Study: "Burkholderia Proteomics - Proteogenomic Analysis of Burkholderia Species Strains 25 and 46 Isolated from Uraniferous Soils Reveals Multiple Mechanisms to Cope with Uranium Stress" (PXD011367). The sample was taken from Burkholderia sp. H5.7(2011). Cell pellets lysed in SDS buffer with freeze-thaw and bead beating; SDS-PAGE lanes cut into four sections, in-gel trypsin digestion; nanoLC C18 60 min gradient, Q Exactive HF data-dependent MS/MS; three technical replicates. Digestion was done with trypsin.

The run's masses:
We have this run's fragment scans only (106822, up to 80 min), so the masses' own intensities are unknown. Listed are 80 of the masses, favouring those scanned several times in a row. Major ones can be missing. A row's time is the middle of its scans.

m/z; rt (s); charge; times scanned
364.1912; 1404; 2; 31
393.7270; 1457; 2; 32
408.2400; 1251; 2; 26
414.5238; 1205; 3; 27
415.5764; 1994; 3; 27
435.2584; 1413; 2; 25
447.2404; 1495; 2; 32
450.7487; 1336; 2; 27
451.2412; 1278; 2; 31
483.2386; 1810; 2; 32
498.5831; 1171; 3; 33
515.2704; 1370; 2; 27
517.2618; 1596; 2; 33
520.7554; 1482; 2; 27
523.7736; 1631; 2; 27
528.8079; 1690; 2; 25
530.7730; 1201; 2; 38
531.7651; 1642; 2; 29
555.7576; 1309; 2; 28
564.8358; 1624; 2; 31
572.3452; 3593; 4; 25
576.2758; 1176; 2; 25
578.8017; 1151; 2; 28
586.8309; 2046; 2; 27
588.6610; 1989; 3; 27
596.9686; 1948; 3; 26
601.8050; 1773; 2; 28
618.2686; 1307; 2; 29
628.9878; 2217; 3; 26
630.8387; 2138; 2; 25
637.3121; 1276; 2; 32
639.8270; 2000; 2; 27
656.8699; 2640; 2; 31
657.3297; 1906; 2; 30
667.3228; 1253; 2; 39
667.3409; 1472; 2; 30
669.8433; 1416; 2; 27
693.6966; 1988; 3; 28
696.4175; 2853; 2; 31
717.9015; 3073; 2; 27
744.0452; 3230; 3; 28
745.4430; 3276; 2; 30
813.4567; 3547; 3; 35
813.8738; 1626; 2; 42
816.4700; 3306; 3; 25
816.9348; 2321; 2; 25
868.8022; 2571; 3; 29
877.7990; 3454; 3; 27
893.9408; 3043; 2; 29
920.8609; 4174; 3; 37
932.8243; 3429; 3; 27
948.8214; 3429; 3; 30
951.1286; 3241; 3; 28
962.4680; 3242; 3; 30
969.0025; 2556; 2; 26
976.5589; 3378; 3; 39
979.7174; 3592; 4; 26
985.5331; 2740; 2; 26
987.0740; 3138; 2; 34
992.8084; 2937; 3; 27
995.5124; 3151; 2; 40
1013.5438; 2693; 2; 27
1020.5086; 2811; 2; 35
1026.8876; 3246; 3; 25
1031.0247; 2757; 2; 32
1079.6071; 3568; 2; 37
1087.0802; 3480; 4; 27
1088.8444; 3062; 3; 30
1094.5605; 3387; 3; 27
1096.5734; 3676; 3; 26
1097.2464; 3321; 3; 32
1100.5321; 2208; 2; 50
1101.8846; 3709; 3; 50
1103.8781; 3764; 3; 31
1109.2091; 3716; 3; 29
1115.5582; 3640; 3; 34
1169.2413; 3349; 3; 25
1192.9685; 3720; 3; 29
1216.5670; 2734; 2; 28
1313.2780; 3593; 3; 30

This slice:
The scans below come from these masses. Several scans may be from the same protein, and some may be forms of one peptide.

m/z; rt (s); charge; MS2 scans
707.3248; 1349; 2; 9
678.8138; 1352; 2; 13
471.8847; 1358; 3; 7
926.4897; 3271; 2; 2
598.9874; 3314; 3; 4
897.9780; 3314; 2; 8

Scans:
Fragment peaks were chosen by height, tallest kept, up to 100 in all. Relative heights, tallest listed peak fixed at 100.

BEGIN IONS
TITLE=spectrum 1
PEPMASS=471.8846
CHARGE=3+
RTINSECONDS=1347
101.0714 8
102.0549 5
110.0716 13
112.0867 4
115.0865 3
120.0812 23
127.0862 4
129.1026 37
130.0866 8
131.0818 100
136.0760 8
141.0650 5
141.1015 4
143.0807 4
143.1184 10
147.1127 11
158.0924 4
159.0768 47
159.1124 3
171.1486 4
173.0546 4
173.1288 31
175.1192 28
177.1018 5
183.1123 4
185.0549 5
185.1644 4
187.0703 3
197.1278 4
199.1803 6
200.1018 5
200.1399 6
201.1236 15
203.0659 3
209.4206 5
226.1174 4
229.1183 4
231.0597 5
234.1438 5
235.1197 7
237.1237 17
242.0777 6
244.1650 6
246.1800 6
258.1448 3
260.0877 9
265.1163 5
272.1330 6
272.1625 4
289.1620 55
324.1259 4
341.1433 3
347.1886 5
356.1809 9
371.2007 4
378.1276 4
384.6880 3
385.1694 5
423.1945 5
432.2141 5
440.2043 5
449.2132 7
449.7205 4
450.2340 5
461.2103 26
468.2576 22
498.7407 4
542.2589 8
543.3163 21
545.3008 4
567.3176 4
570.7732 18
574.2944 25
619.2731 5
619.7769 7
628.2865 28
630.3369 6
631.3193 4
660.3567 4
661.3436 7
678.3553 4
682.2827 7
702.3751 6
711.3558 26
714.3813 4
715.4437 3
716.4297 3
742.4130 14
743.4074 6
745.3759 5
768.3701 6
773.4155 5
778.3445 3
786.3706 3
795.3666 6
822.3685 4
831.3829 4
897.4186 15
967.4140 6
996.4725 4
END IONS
First choice: SADGSVE(cam)HLGDNR, 60% / SADGSVEH(cam)LGDNR, 15% / none of these, 25%
Localization is not certain.
Protein: Chemical-damaging agent resistance protein C (WT26_20705, A0A1B4PX00, Burkholderia cepacia), if the peptide is right
Annotation under the best match:
H immonium 110.0716
R-NH3 immonium 112.0867
a2 131.0818
b2-H2O 141.0650
y1-NH3 158.0924
b2 159.0768
int DG 173.0546
y1 175.1192
int AD 187.0703
int DGS-H2O 242.0777
int DGS 260.0877
y2-NH3 272.1330
y2 289.1620
y6^2+ 356.1809
y7-H2O^2+ 440.2043
y7^2+ 449.2132
y4 461.2103
y9^2+ 542.2589
y10^2+ 570.7732
y5 574.2944
y11-NH3^2+ 619.7769
y11^2+ 628.2865
y6 711.3558
y7 897.4186

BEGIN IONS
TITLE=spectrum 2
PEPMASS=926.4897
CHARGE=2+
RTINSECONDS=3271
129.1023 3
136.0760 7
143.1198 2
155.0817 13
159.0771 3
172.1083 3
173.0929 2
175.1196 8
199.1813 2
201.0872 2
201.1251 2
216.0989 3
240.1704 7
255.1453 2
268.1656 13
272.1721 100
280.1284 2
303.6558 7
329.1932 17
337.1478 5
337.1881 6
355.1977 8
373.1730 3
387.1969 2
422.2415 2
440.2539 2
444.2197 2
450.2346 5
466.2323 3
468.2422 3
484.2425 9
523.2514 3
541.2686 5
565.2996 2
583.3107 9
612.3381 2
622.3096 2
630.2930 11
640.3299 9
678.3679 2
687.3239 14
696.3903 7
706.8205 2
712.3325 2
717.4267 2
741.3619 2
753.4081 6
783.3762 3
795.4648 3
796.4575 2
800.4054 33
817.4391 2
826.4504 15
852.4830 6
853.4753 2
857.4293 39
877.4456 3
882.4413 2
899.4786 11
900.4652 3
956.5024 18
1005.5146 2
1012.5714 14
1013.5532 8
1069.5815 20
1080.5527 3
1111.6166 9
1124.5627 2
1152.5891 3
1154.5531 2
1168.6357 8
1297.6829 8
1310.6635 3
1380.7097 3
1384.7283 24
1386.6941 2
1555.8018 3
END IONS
First choice: EAPGLSEVLVGLGWD(cam)PR, 75% / none of these, 25%
Protein: Chemical-damaging agent resistance protein C (WT26_20705, A0A1B4PX00, Burkholderia cepacia), if the peptide is right
Annotation:
int PG 155.0817
a2 173.0929
y1 175.1196
b2 201.0872
int LS 201.1251
y2-NH3 255.1453
int PGL 268.1656
y2 272.1721
b3-H2O 280.1284
b4-H2O 337.1478
int PGLS 355.1977
a5 440.2539
y3 444.2197
b5-H2O 450.2346
b5 468.2422
int PGLSE 484.2425
int PGLSEV 583.3107
y4 630.2930
y5 687.3239
b8 783.3762
y6 800.4054
y15-H2O^2+ 817.4391
y15^2+ 826.4504
y7 857.4293
y8 956.5024
y9 1069.5815
y10 1168.6357
y11 1297.6829
y12 1384.7283

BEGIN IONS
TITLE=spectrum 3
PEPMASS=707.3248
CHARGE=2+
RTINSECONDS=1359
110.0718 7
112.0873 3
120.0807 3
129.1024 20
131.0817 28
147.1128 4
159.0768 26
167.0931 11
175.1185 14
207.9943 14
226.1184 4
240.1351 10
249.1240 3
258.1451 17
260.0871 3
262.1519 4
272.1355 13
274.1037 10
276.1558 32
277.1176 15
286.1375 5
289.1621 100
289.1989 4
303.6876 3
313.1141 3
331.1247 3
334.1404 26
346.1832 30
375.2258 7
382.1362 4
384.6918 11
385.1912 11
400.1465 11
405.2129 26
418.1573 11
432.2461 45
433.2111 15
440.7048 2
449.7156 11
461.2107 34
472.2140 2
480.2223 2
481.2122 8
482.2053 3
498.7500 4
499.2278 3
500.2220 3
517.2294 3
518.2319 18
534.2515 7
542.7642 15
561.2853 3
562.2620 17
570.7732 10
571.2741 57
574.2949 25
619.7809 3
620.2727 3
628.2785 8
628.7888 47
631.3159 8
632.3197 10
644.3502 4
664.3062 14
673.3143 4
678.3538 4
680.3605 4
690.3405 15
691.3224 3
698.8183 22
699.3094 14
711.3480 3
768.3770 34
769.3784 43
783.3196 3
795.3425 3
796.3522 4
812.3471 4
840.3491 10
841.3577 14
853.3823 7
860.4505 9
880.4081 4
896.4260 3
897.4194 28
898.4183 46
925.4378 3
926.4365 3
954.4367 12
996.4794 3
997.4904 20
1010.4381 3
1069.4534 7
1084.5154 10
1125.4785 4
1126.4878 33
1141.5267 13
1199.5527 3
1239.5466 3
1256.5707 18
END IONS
First choice: SADGSVEHLGD(cam)NR, 50% / SADGSVEH(cam)LGDNR, 25% / none of these, 25%
Localization is not certain.
Protein: Chemical-damaging agent resistance protein C (WT26_20705, A0A1B4PX00, Burkholderia cepacia), if the peptide is right
Annotation under the best match:
H immonium 110.0718
R-NH3 immonium 112.0873
a2 131.0817
b2 159.0768
y1 175.1185
int DGS 260.0871
y2-NH3 272.1355
b3 274.1037
y2 289.1621
b4-H2O 313.1141
b4 331.1247
y6^2+ 384.6918
b5-H2O 400.1465
b5 418.1573
y7-NH3^2+ 440.7048
y3 461.2107
int HLGD(cam) 480.2223
y8^2+ 498.7500
y4-H2O 500.2220
b6 517.2294
y4 518.2319
y10-NH3^2+ 562.2620
y10^2+ 570.7732
y11-NH3^2+ 619.7809
b12^2+ 620.2727
y5 631.3159
y6 768.3770
b8 783.3196
y7 897.4194
y8 996.4794
b11 1125.4785

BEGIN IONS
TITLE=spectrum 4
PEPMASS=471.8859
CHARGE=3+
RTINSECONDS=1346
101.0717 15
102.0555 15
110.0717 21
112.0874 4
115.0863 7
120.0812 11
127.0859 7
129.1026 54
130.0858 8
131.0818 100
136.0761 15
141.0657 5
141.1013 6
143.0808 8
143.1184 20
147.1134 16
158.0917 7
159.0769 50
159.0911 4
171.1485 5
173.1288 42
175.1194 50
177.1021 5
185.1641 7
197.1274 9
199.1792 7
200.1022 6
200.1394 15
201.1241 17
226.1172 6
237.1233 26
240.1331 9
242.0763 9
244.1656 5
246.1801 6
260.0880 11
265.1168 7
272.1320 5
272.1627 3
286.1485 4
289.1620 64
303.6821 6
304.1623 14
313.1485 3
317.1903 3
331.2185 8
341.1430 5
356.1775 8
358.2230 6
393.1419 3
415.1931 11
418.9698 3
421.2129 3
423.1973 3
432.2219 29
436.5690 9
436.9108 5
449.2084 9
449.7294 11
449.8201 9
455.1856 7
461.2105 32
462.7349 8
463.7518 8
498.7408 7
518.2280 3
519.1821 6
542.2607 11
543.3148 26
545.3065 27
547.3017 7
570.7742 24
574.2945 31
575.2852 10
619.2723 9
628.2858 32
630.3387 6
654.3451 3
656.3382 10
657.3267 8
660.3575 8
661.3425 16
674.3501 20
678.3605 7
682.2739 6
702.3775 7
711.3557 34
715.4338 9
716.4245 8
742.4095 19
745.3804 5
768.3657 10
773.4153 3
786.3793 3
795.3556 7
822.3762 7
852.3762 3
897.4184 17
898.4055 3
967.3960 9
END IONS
First choice: SADGSVE(cam)HLGDNR, 70% / none of these, 30%
Protein: Chemical-damaging agent resistance protein C (WT26_20705, A0A1B4PX00, Burkholderia cepacia), if the peptide is right
Annotation:
H immonium 110.0717
R-NH3 immonium 112.0874
a2 131.0818
b2-H2O 141.0657
y1-NH3 158.0917
b2 159.0769
y1 175.1194
int DGS-H2O 242.0763
int DGS 260.0880
y2-NH3 272.1320
y2 289.1620
y6^2+ 356.1775
int VE(cam)H 423.1973
y7^2+ 449.2084
y4 461.2105
y8^2+ 498.7408
y9^2+ 542.2607
y10^2+ 570.7742
y5 574.2945
y11^2+ 628.2858
y6 711.3557
y7 897.4184

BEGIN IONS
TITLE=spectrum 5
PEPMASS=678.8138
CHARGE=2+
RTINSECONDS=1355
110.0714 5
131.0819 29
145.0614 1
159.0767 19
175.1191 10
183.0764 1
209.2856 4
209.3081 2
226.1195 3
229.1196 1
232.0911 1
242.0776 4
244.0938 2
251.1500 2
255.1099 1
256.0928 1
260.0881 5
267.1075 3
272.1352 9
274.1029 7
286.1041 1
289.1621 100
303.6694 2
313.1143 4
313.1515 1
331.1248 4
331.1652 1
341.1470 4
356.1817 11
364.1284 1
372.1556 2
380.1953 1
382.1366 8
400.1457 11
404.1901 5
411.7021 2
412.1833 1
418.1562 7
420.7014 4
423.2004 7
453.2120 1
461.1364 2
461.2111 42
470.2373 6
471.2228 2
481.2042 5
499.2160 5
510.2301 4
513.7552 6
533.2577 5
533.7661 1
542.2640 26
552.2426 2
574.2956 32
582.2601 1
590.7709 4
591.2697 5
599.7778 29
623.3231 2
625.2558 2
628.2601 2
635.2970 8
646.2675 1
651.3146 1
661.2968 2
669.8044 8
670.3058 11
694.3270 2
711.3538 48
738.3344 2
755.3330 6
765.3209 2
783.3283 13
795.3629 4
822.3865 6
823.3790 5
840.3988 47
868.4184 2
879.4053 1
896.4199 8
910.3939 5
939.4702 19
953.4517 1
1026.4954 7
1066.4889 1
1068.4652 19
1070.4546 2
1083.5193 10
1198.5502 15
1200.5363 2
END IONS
First choice: SADGSVEHLGDNR, 99%
Protein: Chemical-damaging agent resistance protein C (WT26_20705, A0A1B4PX00, Burkholderia cepacia)
Annotation:
H immonium 110.0714
a2 131.0819
int GS 145.0614
b2 159.0767
y1 175.1191
int VE 229.1196
int DGS-H2O 242.0776
int ADG 244.0938
int HL 251.1500
b3-H2O 256.0928
int DGS 260.0881
int EH 267.1075
y2-NH3 272.1352
b3 274.1029
y2 289.1621
b4-H2O 313.1143
b4 331.1248
y6^2+ 356.1817
int EHL 380.1953
b5-H2O 400.1457
y3 404.1901
y7-H2O^2+ 411.7021
b5 418.1562
y7^2+ 420.7014
int HLGD 423.2004
int SVEH 453.2120
y4 461.2111
y8^2+ 470.2373
b6-H2O 499.2160
y9^2+ 513.7552
y10-H2O^2+ 533.2577
y10^2+ 542.2640
y5 574.2956
y11-H2O^2+ 590.7709
y11-NH3^2+ 591.2697
y11^2+ 599.7778
b7-H2O 628.2601
y12^2+ 635.2970
b7 646.2675
parent-H2O^2+ 669.8044
parent-NH3^2+ 670.3058
y6-NH3 694.3270
y6 711.3538
a8 755.3330
b8-H2O 765.3209
b8 783.3283
y7-H2O 822.3865
y7-NH3 823.3790
y7 840.3988
a9 868.4184
b9 896.4199
y8 939.4702
y9 1026.4954
y10-NH3 1066.4889
b11 1068.4652
y10 1083.5193
y11 1198.5502

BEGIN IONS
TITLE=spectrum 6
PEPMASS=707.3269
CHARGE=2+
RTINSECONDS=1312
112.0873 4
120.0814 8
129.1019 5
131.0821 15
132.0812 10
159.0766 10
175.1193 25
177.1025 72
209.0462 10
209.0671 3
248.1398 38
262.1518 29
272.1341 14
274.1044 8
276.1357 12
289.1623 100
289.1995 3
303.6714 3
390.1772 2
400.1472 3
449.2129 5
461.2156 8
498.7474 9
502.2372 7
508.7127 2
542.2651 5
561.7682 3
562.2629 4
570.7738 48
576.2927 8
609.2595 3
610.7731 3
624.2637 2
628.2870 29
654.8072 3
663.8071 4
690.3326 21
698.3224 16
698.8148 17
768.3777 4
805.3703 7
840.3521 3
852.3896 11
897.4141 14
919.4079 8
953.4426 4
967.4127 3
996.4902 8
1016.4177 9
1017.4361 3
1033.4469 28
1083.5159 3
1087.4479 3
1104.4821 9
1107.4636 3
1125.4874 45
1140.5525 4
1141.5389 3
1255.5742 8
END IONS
Relative to scan 5, this peptide measures about 57.03 Da heavier. Recurring here: that scan's b2, b3, y1, y2 and y4. Moved by the same mass: scan 5's b8 to 840.3521, b9 to 953.4426, b11 to 1125.4874, y6 to 768.3777, y7 to 897.4141.
First choice: SADGSVEH(cam)LGDNR, 75% / none of these, 25%
Protein: Chemical-damaging agent resistance protein C (WT26_20705, A0A1B4PX00, Burkholderia cepacia), if the peptide is right
Annotation:
R-NH3 immonium 112.0873
a2 131.0821
b2 159.0766
y1 175.1193
y2-NH3 272.1341
b3 274.1044
y2 289.1623
b5-H2O 400.1472
y7^2+ 449.2129
y4 461.2156
y8^2+ 498.7474
y9^2+ 542.2651
y10-H2O^2+ 561.7682
y10-NH3^2+ 562.2629
y10^2+ 570.7738
y11^2+ 628.2870
y12-H2O^2+ 654.8072
y12^2+ 663.8071
parent-H2O^2+ 698.3224
parent-NH3^2+ 698.8148
y6 768.3777
b8 840.3521
y7 897.4141
b9 953.4426
y8 996.4902
y9 1083.5159
b11-H2O 1107.4636
b11 1125.4874
y10 1140.5525
y11 1255.5742

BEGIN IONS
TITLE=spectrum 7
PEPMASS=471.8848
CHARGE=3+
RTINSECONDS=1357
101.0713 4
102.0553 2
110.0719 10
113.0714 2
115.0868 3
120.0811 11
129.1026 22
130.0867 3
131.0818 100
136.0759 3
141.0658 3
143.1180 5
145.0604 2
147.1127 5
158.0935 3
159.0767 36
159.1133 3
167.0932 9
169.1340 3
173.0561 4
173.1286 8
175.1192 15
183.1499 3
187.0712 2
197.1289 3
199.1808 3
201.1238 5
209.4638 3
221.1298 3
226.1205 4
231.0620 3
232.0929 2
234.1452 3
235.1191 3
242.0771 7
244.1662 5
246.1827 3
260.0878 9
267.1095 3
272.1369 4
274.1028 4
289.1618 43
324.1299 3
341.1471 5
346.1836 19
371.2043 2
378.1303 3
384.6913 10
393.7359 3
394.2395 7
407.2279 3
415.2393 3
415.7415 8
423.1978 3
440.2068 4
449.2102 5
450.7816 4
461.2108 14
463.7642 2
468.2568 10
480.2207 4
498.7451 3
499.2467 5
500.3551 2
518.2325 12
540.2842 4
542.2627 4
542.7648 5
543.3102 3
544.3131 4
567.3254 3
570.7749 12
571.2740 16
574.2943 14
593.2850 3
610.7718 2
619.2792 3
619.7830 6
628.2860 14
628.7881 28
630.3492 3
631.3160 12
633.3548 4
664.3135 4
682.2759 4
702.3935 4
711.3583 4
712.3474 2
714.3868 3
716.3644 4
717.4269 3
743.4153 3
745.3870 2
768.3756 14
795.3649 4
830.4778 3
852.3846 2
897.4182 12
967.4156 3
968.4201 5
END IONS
Relative to scan 5, the neutral mass is about 57.02 Da heavier. Recurring here: that scan's b2, b3, y1 and y2. Shifted by that mass, divided by the ion's charge: scan 5's y3 to 461.2108, y4 to 518.2325, y5 to 631.3160, y6 to 768.3756, y6^2+ to 384.6913.
First choice: SADGSVEHLGD(cam)NR, 50% / SADGSVEH(cam)LGDNR, 25% / none of these, 25%
Localization is not certain.
Protein: Chemical-damaging agent resistance protein C (WT26_20705, A0A1B4PX00, Burkholderia cepacia), if the peptide is right
Annotation under the best match:
E immonium 102.0553
H immonium 110.0719
a2 131.0818
b2-H2O 141.0658
int GS 145.0604
y1-NH3 158.0935
b2 159.0767
int DG 173.0561
y1 175.1192
int AD 187.0712
int DGS-H2O 242.0771
int DGS 260.0878
int EH 267.1095
y2-NH3 272.1369
b3 274.1028
y2 289.1618
y6^2+ 384.6913
y7-H2O^2+ 440.2068
y7^2+ 449.2102
y3 461.2108
int HLGD(cam) 480.2207
y8^2+ 498.7451
y4 518.2325
y9^2+ 542.2627
y10^2+ 570.7749
y10^2+ M+1 571.2740
y11-H2O^2+ 619.2792
y11^2+ 628.2860
y5 631.3160
y6 768.3756
y7 897.4182

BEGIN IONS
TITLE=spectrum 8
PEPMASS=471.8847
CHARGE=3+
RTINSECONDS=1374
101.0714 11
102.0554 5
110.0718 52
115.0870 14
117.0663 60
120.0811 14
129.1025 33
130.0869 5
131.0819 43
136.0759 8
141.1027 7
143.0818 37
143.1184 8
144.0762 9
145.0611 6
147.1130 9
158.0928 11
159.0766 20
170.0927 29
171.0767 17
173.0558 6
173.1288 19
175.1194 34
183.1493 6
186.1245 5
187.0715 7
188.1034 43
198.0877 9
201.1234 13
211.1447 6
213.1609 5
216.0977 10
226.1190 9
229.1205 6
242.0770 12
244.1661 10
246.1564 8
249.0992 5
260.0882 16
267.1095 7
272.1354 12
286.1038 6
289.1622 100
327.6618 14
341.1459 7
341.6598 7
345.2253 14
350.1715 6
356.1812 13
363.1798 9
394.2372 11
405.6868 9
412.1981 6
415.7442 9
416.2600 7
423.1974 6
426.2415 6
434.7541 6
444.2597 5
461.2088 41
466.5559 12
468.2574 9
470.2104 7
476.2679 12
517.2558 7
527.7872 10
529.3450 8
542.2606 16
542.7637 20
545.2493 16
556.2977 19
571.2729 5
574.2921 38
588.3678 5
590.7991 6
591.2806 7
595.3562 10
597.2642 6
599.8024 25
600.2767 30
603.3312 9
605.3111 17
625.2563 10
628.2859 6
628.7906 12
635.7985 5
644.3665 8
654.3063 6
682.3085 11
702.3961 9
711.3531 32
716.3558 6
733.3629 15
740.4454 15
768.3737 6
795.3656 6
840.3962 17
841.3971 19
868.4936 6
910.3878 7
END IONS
Compared with scan 5, the neutral mass is about 57.02 Da heavier. Shared peaks include scan 5's y1, y2, y4, y5, y6, y6^2+, y7 and y10^2+. Moved by the same mass, divided by the ion's charge: scan 5's y11^2+ to 628.2859.
First choice: SAD(cam)GSVEHLGDNR, 50% / (cam)-SADGSVEHLGDNR, 20% / none of these, 30%
Localization is not certain.
Protein: Chemical-damaging agent resistance protein C (WT26_20705, A0A1B4PX00, Burkholderia cepacia), if the peptide is right
Annotation under the best match:
E immonium 102.0554
H immonium 110.0718
a2 131.0819
y1-NH3 158.0928
b2 159.0766
y1 175.1194
y2-NH3 272.1354
y2 289.1622
y6^2+ 356.1812
int HLGD 423.1974
y4 461.2088
y10^2+ 542.2606
y10^2+ M+1 542.7637
y5 574.2921
y11^2+ 628.2859
y6 711.3531
y7 840.3962

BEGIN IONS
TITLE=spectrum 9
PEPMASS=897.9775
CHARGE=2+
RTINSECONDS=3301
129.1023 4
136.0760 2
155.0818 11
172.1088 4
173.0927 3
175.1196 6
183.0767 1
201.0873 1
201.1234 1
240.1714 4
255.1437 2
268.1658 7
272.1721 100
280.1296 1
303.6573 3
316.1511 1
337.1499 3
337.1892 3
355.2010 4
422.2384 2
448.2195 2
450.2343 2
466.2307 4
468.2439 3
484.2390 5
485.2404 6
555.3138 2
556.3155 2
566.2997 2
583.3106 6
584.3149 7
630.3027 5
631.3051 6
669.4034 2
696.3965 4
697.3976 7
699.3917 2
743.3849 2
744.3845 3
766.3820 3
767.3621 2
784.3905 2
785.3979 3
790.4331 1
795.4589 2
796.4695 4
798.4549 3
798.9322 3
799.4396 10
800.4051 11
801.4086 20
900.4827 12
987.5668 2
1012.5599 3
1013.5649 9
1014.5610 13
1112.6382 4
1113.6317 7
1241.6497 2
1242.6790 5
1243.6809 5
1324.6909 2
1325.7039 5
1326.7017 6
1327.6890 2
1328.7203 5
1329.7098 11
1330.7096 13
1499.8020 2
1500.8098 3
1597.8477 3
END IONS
First choice: EAPGLSEVLVGLGWDPR, 99%
Protein: Chemical-damaging agent resistance protein C (WT26_20705, A0A1B4PX00, Burkholderia cepacia)
Annotation:
a2 173.0927
y1 175.1196
b2-H2O 183.0767
b2 201.0873
y2-NH3 255.1437
int PGL 268.1658
y2 272.1721
b3-H2O 280.1296
int SEV 316.1511
b4-H2O 337.1499
int PGLS 355.2010
y8^2+ 450.2343
b5 468.2439
int PGLSE 484.2390
y10^2+ 556.3155
int PGLSEV 583.3106
y5 630.3027
y6 743.3849
y7 800.4051
y9 1012.5599
y12 1327.6890

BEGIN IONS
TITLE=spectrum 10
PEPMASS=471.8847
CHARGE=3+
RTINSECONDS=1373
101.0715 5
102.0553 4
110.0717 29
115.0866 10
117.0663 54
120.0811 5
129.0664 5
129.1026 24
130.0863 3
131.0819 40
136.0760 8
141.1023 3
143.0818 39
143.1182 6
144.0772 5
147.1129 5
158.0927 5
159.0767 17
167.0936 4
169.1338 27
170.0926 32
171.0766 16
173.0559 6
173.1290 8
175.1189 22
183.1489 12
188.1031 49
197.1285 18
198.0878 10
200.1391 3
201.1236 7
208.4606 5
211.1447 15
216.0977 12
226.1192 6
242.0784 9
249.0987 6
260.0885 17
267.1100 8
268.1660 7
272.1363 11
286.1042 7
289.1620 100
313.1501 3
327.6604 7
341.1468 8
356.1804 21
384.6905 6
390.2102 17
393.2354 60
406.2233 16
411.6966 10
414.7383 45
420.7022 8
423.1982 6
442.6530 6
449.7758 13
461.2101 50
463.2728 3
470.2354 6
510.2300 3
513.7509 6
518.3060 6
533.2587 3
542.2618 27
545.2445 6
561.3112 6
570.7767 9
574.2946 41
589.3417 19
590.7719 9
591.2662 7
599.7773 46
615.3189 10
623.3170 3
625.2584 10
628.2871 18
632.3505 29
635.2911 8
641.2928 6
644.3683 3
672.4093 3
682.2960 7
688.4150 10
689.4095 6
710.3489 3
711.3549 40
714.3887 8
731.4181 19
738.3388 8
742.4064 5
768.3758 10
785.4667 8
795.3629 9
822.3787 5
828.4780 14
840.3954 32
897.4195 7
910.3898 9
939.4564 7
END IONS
Relative to scan 5, this peptide measures about 57.02 Da heavier. The peaks in common include scan 5's y7, y7^2+, y8, y8^2+, y9^2+, y10^2+, y11^2+ and y12^2+. Shifted by that mass: scan 5's b2 to 216.0977.
First choice: (cam)-SADGSVEHLGDNR, 75% / SAD(cam)GSVEHLGDNR, 5% / none of these, 20%
Localization is not certain.
Protein: Chemical-damaging agent resistance protein C (WT26_20705, A0A1B4PX00, Burkholderia cepacia)
Annotation under the best match:
E immonium 102.0553
H immonium 110.0717
a1 117.0663
y1-NH3 158.0927
int DG 173.0559
y1 175.1189
a2 188.1031
b2-H2O 198.0878
b2 216.0977
int DGS-H2O 242.0784
int EH-H2O 249.0987
int DGS 260.0885
int EH 267.1100
y2-NH3 272.1363
y2 289.1620
y6^2+ 356.1804
y7-H2O^2+ 411.6966
y7^2+ 420.7022
int HLGD 423.1982
y4 461.2101
y8^2+ 470.2354
y9^2+ 513.7509
y10-H2O^2+ 533.2587
y10^2+ 542.2618
y5 574.2946
y11-H2O^2+ 590.7719
y11-NH3^2+ 591.2662
y11^2+ 599.7773
y12^2+ 635.2911
y6 711.3549
y7-H2O 822.3787
y7 840.3954
y8 939.4564

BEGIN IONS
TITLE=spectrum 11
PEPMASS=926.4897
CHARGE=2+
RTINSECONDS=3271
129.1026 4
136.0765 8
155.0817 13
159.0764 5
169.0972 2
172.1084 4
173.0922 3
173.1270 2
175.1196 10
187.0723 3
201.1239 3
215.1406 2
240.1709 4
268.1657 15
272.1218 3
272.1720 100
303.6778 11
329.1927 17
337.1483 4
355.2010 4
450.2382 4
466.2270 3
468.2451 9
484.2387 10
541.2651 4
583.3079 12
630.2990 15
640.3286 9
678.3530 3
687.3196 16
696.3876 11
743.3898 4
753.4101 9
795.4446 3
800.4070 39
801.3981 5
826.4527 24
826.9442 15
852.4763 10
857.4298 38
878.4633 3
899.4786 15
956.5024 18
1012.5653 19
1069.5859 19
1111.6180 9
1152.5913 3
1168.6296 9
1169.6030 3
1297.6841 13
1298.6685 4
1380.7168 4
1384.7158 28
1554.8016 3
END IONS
Against scan 9, the neutral mass is about 57.02 Da heavier. Recurring here: scan 9's b5, y1 and y2. Shifted by that mass: that scan's y5 to 687.3196, y6 to 800.4070, y7 to 857.4298, y9 to 1069.5859, y12 to 1384.7158.
First choice: EAPGLSEVLVGLGWD(cam)PR, 70% / none of these, 30%
Protein: Chemical-damaging agent resistance protein C (WT26_20705, A0A1B4PX00, Burkholderia cepacia), if the peptide is right
Annotation:
int PG 155.0817
int AP 169.0972
a2 173.0922
int LS-CO 173.1270
y1 175.1196
int LS 201.1239
int PGL 268.1657
y2 272.1720
b4-H2O 337.1483
b5-H2O 450.2382
b5 468.2451
int PGLSE 484.2387
int PGLSEV 583.3079
y4 630.2990
y5 687.3196
y6 800.4070
y15^2+ 826.4527
y7 857.4298
b9-H2O 878.4633
y8 956.5024
y9 1069.5859
y10 1168.6296
y11 1297.6841
y12 1384.7158
y14 1554.8016

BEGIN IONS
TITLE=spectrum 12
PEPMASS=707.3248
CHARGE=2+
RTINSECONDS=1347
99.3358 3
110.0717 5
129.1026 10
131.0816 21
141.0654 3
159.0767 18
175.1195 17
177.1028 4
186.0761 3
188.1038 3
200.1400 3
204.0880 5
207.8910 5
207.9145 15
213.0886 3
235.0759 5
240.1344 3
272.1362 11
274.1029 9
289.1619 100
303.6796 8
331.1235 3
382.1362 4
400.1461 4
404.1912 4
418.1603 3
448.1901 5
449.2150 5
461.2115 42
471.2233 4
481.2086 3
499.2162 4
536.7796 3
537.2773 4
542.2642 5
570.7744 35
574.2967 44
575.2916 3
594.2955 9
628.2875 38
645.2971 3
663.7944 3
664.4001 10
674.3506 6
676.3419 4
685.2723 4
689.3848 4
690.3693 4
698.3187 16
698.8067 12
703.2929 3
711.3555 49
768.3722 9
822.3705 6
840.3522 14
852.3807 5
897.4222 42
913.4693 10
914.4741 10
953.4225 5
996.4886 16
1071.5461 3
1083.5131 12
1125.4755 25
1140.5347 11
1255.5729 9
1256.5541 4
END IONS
Relative to scan 5, the neutral mass is about 57.02 Da heavier. The peaks in common include scan 5's b4, b5, y1, y2, y3, y4, y5 and y6. Shifted by that mass: that scan's b7 to 703.2929, b8 to 840.3522, b9 to 953.4225, b11 to 1125.4755, y7 to 897.4222.
First choice: SADGSVE(cam)HLGDNR, 75% / none of these, 25%
Protein: Chemical-damaging agent resistance protein C (WT26_20705, A0A1B4PX00, Burkholderia cepacia), if the peptide is right
Annotation:
H immonium 110.0717
a2 131.0816
b2-H2O 141.0654
b2 159.0767
y1 175.1195
y2-NH3 272.1362
b3 274.1029
y2 289.1619
b4 331.1235
b5-H2O 400.1461
y3 404.1912
b5 418.1603
y7^2+ 449.2150
y4 461.2115
b6-H2O 499.2162
y9^2+ 542.2642
y10^2+ 570.7744
y5 574.2967
y11^2+ 628.2875
b7-H2O 685.2723
parent-H2O^2+ 698.3187
parent-NH3^2+ 698.8067
b7 703.2929
y6 711.3555
b8 840.3522
y7 897.4222
b9 953.4225
y8 996.4886
y9 1083.5131
b11 1125.4755
y10 1140.5347
y11 1255.5729

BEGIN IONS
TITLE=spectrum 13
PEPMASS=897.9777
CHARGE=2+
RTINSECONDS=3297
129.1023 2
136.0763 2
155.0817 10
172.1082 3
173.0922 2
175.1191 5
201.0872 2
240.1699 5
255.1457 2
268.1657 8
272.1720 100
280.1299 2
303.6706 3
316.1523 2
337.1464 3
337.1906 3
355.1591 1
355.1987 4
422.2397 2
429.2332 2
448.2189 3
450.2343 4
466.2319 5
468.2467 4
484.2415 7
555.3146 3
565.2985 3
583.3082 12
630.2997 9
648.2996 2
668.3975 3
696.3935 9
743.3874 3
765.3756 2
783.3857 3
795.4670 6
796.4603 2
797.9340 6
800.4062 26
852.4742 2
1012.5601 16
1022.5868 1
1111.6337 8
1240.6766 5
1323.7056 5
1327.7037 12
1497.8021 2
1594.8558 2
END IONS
Same precursor as scan 9 and at about the same time. The peaks in common include that scan's b5, y1, y2, y5, y6, y7, y9 and y12.
First choice: EAPGLSEVLVGLGWDPR, 99%
Protein: Chemical-damaging agent resistance protein C (WT26_20705, A0A1B4PX00, Burkholderia cepacia)
Annotation:
int PG 155.0817
a2 173.0922
y1 175.1191
b2 201.0872
y2-NH3 255.1457
int PGL 268.1657
y2 272.1720
b3-H2O 280.1299
int SEV 316.1523
b4-H2O 337.1464
b4 355.1591
int PGLS 355.1987
int LSEV 429.2332
b5 468.2467
int PGLSE 484.2415
int PGLSEV 583.3082
y5 630.2997
y6 743.3874
b8-H2O 765.3756
b8 783.3857
y15^2+ 797.9340
y7 800.4062
y9 1012.5601
y10 1111.6337
y11 1240.6766
y12 1327.7037
y14 1497.8021
y15 1594.8558

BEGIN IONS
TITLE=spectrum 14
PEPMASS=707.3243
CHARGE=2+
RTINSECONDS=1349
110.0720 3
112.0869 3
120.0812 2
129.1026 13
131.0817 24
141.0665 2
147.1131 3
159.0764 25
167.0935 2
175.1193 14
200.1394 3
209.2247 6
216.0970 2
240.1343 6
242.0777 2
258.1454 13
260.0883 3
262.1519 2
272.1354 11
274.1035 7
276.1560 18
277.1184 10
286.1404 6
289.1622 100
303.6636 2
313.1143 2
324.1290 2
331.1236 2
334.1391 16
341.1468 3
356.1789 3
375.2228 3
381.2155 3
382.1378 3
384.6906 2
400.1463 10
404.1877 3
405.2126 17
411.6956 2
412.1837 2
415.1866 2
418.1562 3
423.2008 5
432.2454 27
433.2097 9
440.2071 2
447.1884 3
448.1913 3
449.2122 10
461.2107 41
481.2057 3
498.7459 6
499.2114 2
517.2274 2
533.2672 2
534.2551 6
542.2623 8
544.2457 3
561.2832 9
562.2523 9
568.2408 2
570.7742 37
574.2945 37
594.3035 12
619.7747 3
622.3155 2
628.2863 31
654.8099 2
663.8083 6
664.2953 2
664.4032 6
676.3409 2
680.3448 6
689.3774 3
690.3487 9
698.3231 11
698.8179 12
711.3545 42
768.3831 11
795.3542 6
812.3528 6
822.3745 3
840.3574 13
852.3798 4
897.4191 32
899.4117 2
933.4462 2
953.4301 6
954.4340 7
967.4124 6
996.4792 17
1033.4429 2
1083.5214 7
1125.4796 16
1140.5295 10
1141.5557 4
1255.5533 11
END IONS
Against scan 5, the neutral mass is about 57.02 Da heavier. Recurring here: that scan's b5, y1, y2, y3, y4, y5, y6 and y6^2+. Moved by the same mass, divided by the ion's charge: scan 5's b8 to 840.3574, b9 to 953.4301, b11 to 1125.4796, y7 to 897.4191, y7^2+ to 449.2122.
First choice: SADGSVE(cam)HLGDNR, 60% / SADGSVEH(cam)LGDNR, 15% / none of these, 25%
Localization is not certain.
Protein: Chemical-damaging agent resistance protein C (WT26_20705, A0A1B4PX00, Burkholderia cepacia), if the peptide is right
Annotation under the best match:
H immonium 110.0720
R-NH3 immonium 112.0869
a2 131.0817
b2-H2O 141.0665
b2 159.0764
y1 175.1193
int DGS-H2O 242.0777
int VE(cam)-CO 258.1454
int DGS 260.0883
y2-NH3 272.1354
b3 274.1035
int VE(cam) 286.1404
y2 289.1622
b4-H2O 313.1143
int E(cam)H 324.1290
b4 331.1236
y6^2+ 356.1789
b5-H2O 400.1463
y3 404.1877
b5 418.1562
int VE(cam)H 423.2008
y7-H2O^2+ 440.2071
y7^2+ 449.2122
y4 461.2107
y8^2+ 498.7459
b6-H2O 499.2114
b6 517.2274
y9^2+ 542.2623
y10-NH3^2+ 562.2523
y10^2+ 570.7742
y5 574.2945
y11-NH3^2+ 619.7747
y11^2+ 628.2863
y12^2+ 663.8083
parent-H2O^2+ 698.3231
y6 711.3545
a8 812.3528
b8 840.3574
y7 897.4191
b9 953.4301
b9 M+1 954.4340
y8 996.4792
y9 1083.5214
b11 1125.4796
y10 1140.5295
y11 1255.5533

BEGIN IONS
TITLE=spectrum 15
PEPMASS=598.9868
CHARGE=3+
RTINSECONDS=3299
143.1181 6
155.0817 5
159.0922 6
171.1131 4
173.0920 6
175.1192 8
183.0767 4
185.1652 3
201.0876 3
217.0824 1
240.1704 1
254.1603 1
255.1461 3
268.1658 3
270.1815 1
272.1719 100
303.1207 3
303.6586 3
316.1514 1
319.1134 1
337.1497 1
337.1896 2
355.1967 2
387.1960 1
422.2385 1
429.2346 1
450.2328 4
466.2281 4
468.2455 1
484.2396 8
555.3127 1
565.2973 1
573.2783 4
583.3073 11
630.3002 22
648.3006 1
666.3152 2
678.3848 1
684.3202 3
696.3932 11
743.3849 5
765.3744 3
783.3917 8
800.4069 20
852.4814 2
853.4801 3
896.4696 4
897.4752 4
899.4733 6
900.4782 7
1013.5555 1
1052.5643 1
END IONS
Same neutral mass as scan 9, in a different charge state and at about the same time. The peaks in common include scan 9's b2, b5, y1, y2, y5, y6 and y7.
First choice: EAPGLSEVLVGLGWDPR, 99%
Protein: Chemical-damaging agent resistance protein C (WT26_20705, A0A1B4PX00, Burkholderia cepacia)
Annotation:
int GL-CO 143.1181
int PG 155.0817
W immonium 159.0922
int GL 171.1131
a2 173.0920
y1 175.1192
b2-H2O 183.0767
b2 201.0876
int SE 217.0824
y2-H2O 254.1603
y2-NH3 255.1461
int PGL 268.1658
int LVG 270.1815
y2 272.1719
int SEV 316.1514
b4-H2O 337.1497
int PGLS 355.1967
y3 387.1960
int LSEV 429.2346
b5 468.2455
int PGLSE 484.2396
y4 573.2783
int PGLSEV 583.3073
y5 630.3002
b7-H2O 666.3152
b7 684.3202
y6 743.3849
b8-H2O 765.3744
b8 783.3917
y7 800.4069
b9 896.4696
b9 M+1 897.4752
y8 899.4733
y8 M+1 900.4782
b11 1052.5643

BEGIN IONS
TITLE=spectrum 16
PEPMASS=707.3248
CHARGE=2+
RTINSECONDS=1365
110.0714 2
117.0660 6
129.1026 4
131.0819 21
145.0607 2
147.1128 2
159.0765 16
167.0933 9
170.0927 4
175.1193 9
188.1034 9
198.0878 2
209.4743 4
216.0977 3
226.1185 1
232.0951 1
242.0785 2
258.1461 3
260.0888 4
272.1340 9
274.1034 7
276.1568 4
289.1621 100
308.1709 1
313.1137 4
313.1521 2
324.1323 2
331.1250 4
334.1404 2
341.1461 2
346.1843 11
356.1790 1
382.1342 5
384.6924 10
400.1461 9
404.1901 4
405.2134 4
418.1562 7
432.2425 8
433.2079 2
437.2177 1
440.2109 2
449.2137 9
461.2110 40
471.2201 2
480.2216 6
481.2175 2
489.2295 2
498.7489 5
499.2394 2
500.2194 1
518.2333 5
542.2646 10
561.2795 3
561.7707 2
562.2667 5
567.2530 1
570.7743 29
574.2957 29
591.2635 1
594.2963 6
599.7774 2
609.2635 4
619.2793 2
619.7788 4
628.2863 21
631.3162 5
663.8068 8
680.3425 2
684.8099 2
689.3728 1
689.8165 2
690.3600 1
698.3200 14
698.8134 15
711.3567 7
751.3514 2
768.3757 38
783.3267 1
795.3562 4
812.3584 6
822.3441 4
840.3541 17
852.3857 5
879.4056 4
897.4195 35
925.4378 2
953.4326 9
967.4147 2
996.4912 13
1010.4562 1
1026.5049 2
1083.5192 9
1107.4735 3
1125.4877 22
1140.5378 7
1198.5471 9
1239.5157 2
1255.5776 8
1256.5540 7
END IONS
Compared with scan 5, the neutral mass is about 57.02 Da heavier. The peaks in common include scan 5's b3, b4, b5, y1, y2, y3, y4 and y5. Moved by the same mass, divided by the ion's charge: that scan's b8 to 840.3541, b9 to 953.4326, b11 to 1125.4877, y6 to 768.3757, y6^2+ to 384.6924.
First choice: SADGSVEH(cam)LGDNR, 75% / none of these, 25%
Protein: Chemical-damaging agent resistance protein C (WT26_20705, A0A1B4PX00, Burkholderia cepacia), if the peptide is right
Annotation:
H immonium 110.0714
int GS-CO 117.0660
a2 131.0819
int GS 145.0607
b2 159.0765
y1 175.1193
int DGS-H2O 242.0785
int DGS 260.0888
y2-NH3 272.1340
b3 274.1034
y2 289.1621
int H(cam)L 308.1709
b4-H2O 313.1137
int EH(cam) 324.1323
b4 331.1250
y6^2+ 384.6924
b5-H2O 400.1461
y3 404.1901
b5 418.1562
int EH(cam)L 437.2177
y7-H2O^2+ 440.2109
y7^2+ 449.2137
y4 461.2110
int H(cam)LGD 480.2216
y8^2+ 498.7489
y9^2+ 542.2646
y10-H2O^2+ 561.7707
y10-NH3^2+ 562.2667
y10^2+ 570.7743
y5 574.2957
y11-H2O^2+ 619.2793
y11-NH3^2+ 619.7788
y11^2+ 628.2863
y12^2+ 663.8068
parent-H2O^2+ 698.3200
parent-NH3^2+ 698.8134
y6-NH3 751.3514
y6 768.3757
a8 812.3584
b8-H2O 822.3441
b8 840.3541
y7-H2O 879.4056
y7 897.4195
a9 925.4378
b9 953.4326
y8 996.4912
b10 1010.4562
y9 1083.5192
b11-H2O 1107.4735
b11 1125.4877
y10 1140.5378
b12 1239.5157
y11 1255.5776

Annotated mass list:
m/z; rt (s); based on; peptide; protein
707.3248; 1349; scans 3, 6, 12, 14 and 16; SADGSVE(cam)HLGDNR (uncertain); Chemical-damaging agent resistance protein C (A0A1B4PX00), if the peptide is right
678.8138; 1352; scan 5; SADGSVEHLGDNR; Chemical-damaging agent resistance protein C (A0A1B4PX00)
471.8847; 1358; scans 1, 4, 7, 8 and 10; (cam)-SADGSVEHLGDNR (site uncertain); Chemical-damaging agent resistance protein C (A0A1B4PX00)
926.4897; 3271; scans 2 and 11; EAPGLSEVLVGLGWD(cam)PR (uncertain); Chemical-damaging agent resistance protein C (A0A1B4PX00), if the peptide is right
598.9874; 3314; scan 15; EAPGLSEVLVGLGWDPR; Chemical-damaging agent resistance protein C (A0A1B4PX00)
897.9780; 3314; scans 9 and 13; EAPGLSEVLVGLGWDPR; Chemical-damaging agent resistance protein C (A0A1B4PX00)

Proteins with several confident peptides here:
- Scans 5, 9, 10, 13 and 15: 2 peptides of Chemical-damaging agent resistance protein C (WT26_20705, A0A1B4PX00, Burkholderia cepacia). These scans cover residues 16-32 and 68-80 of its 192 residues. Scans 1, 2, 3, 4, 6, 7, 8, 11, 12, 14 and 16 may belong here too.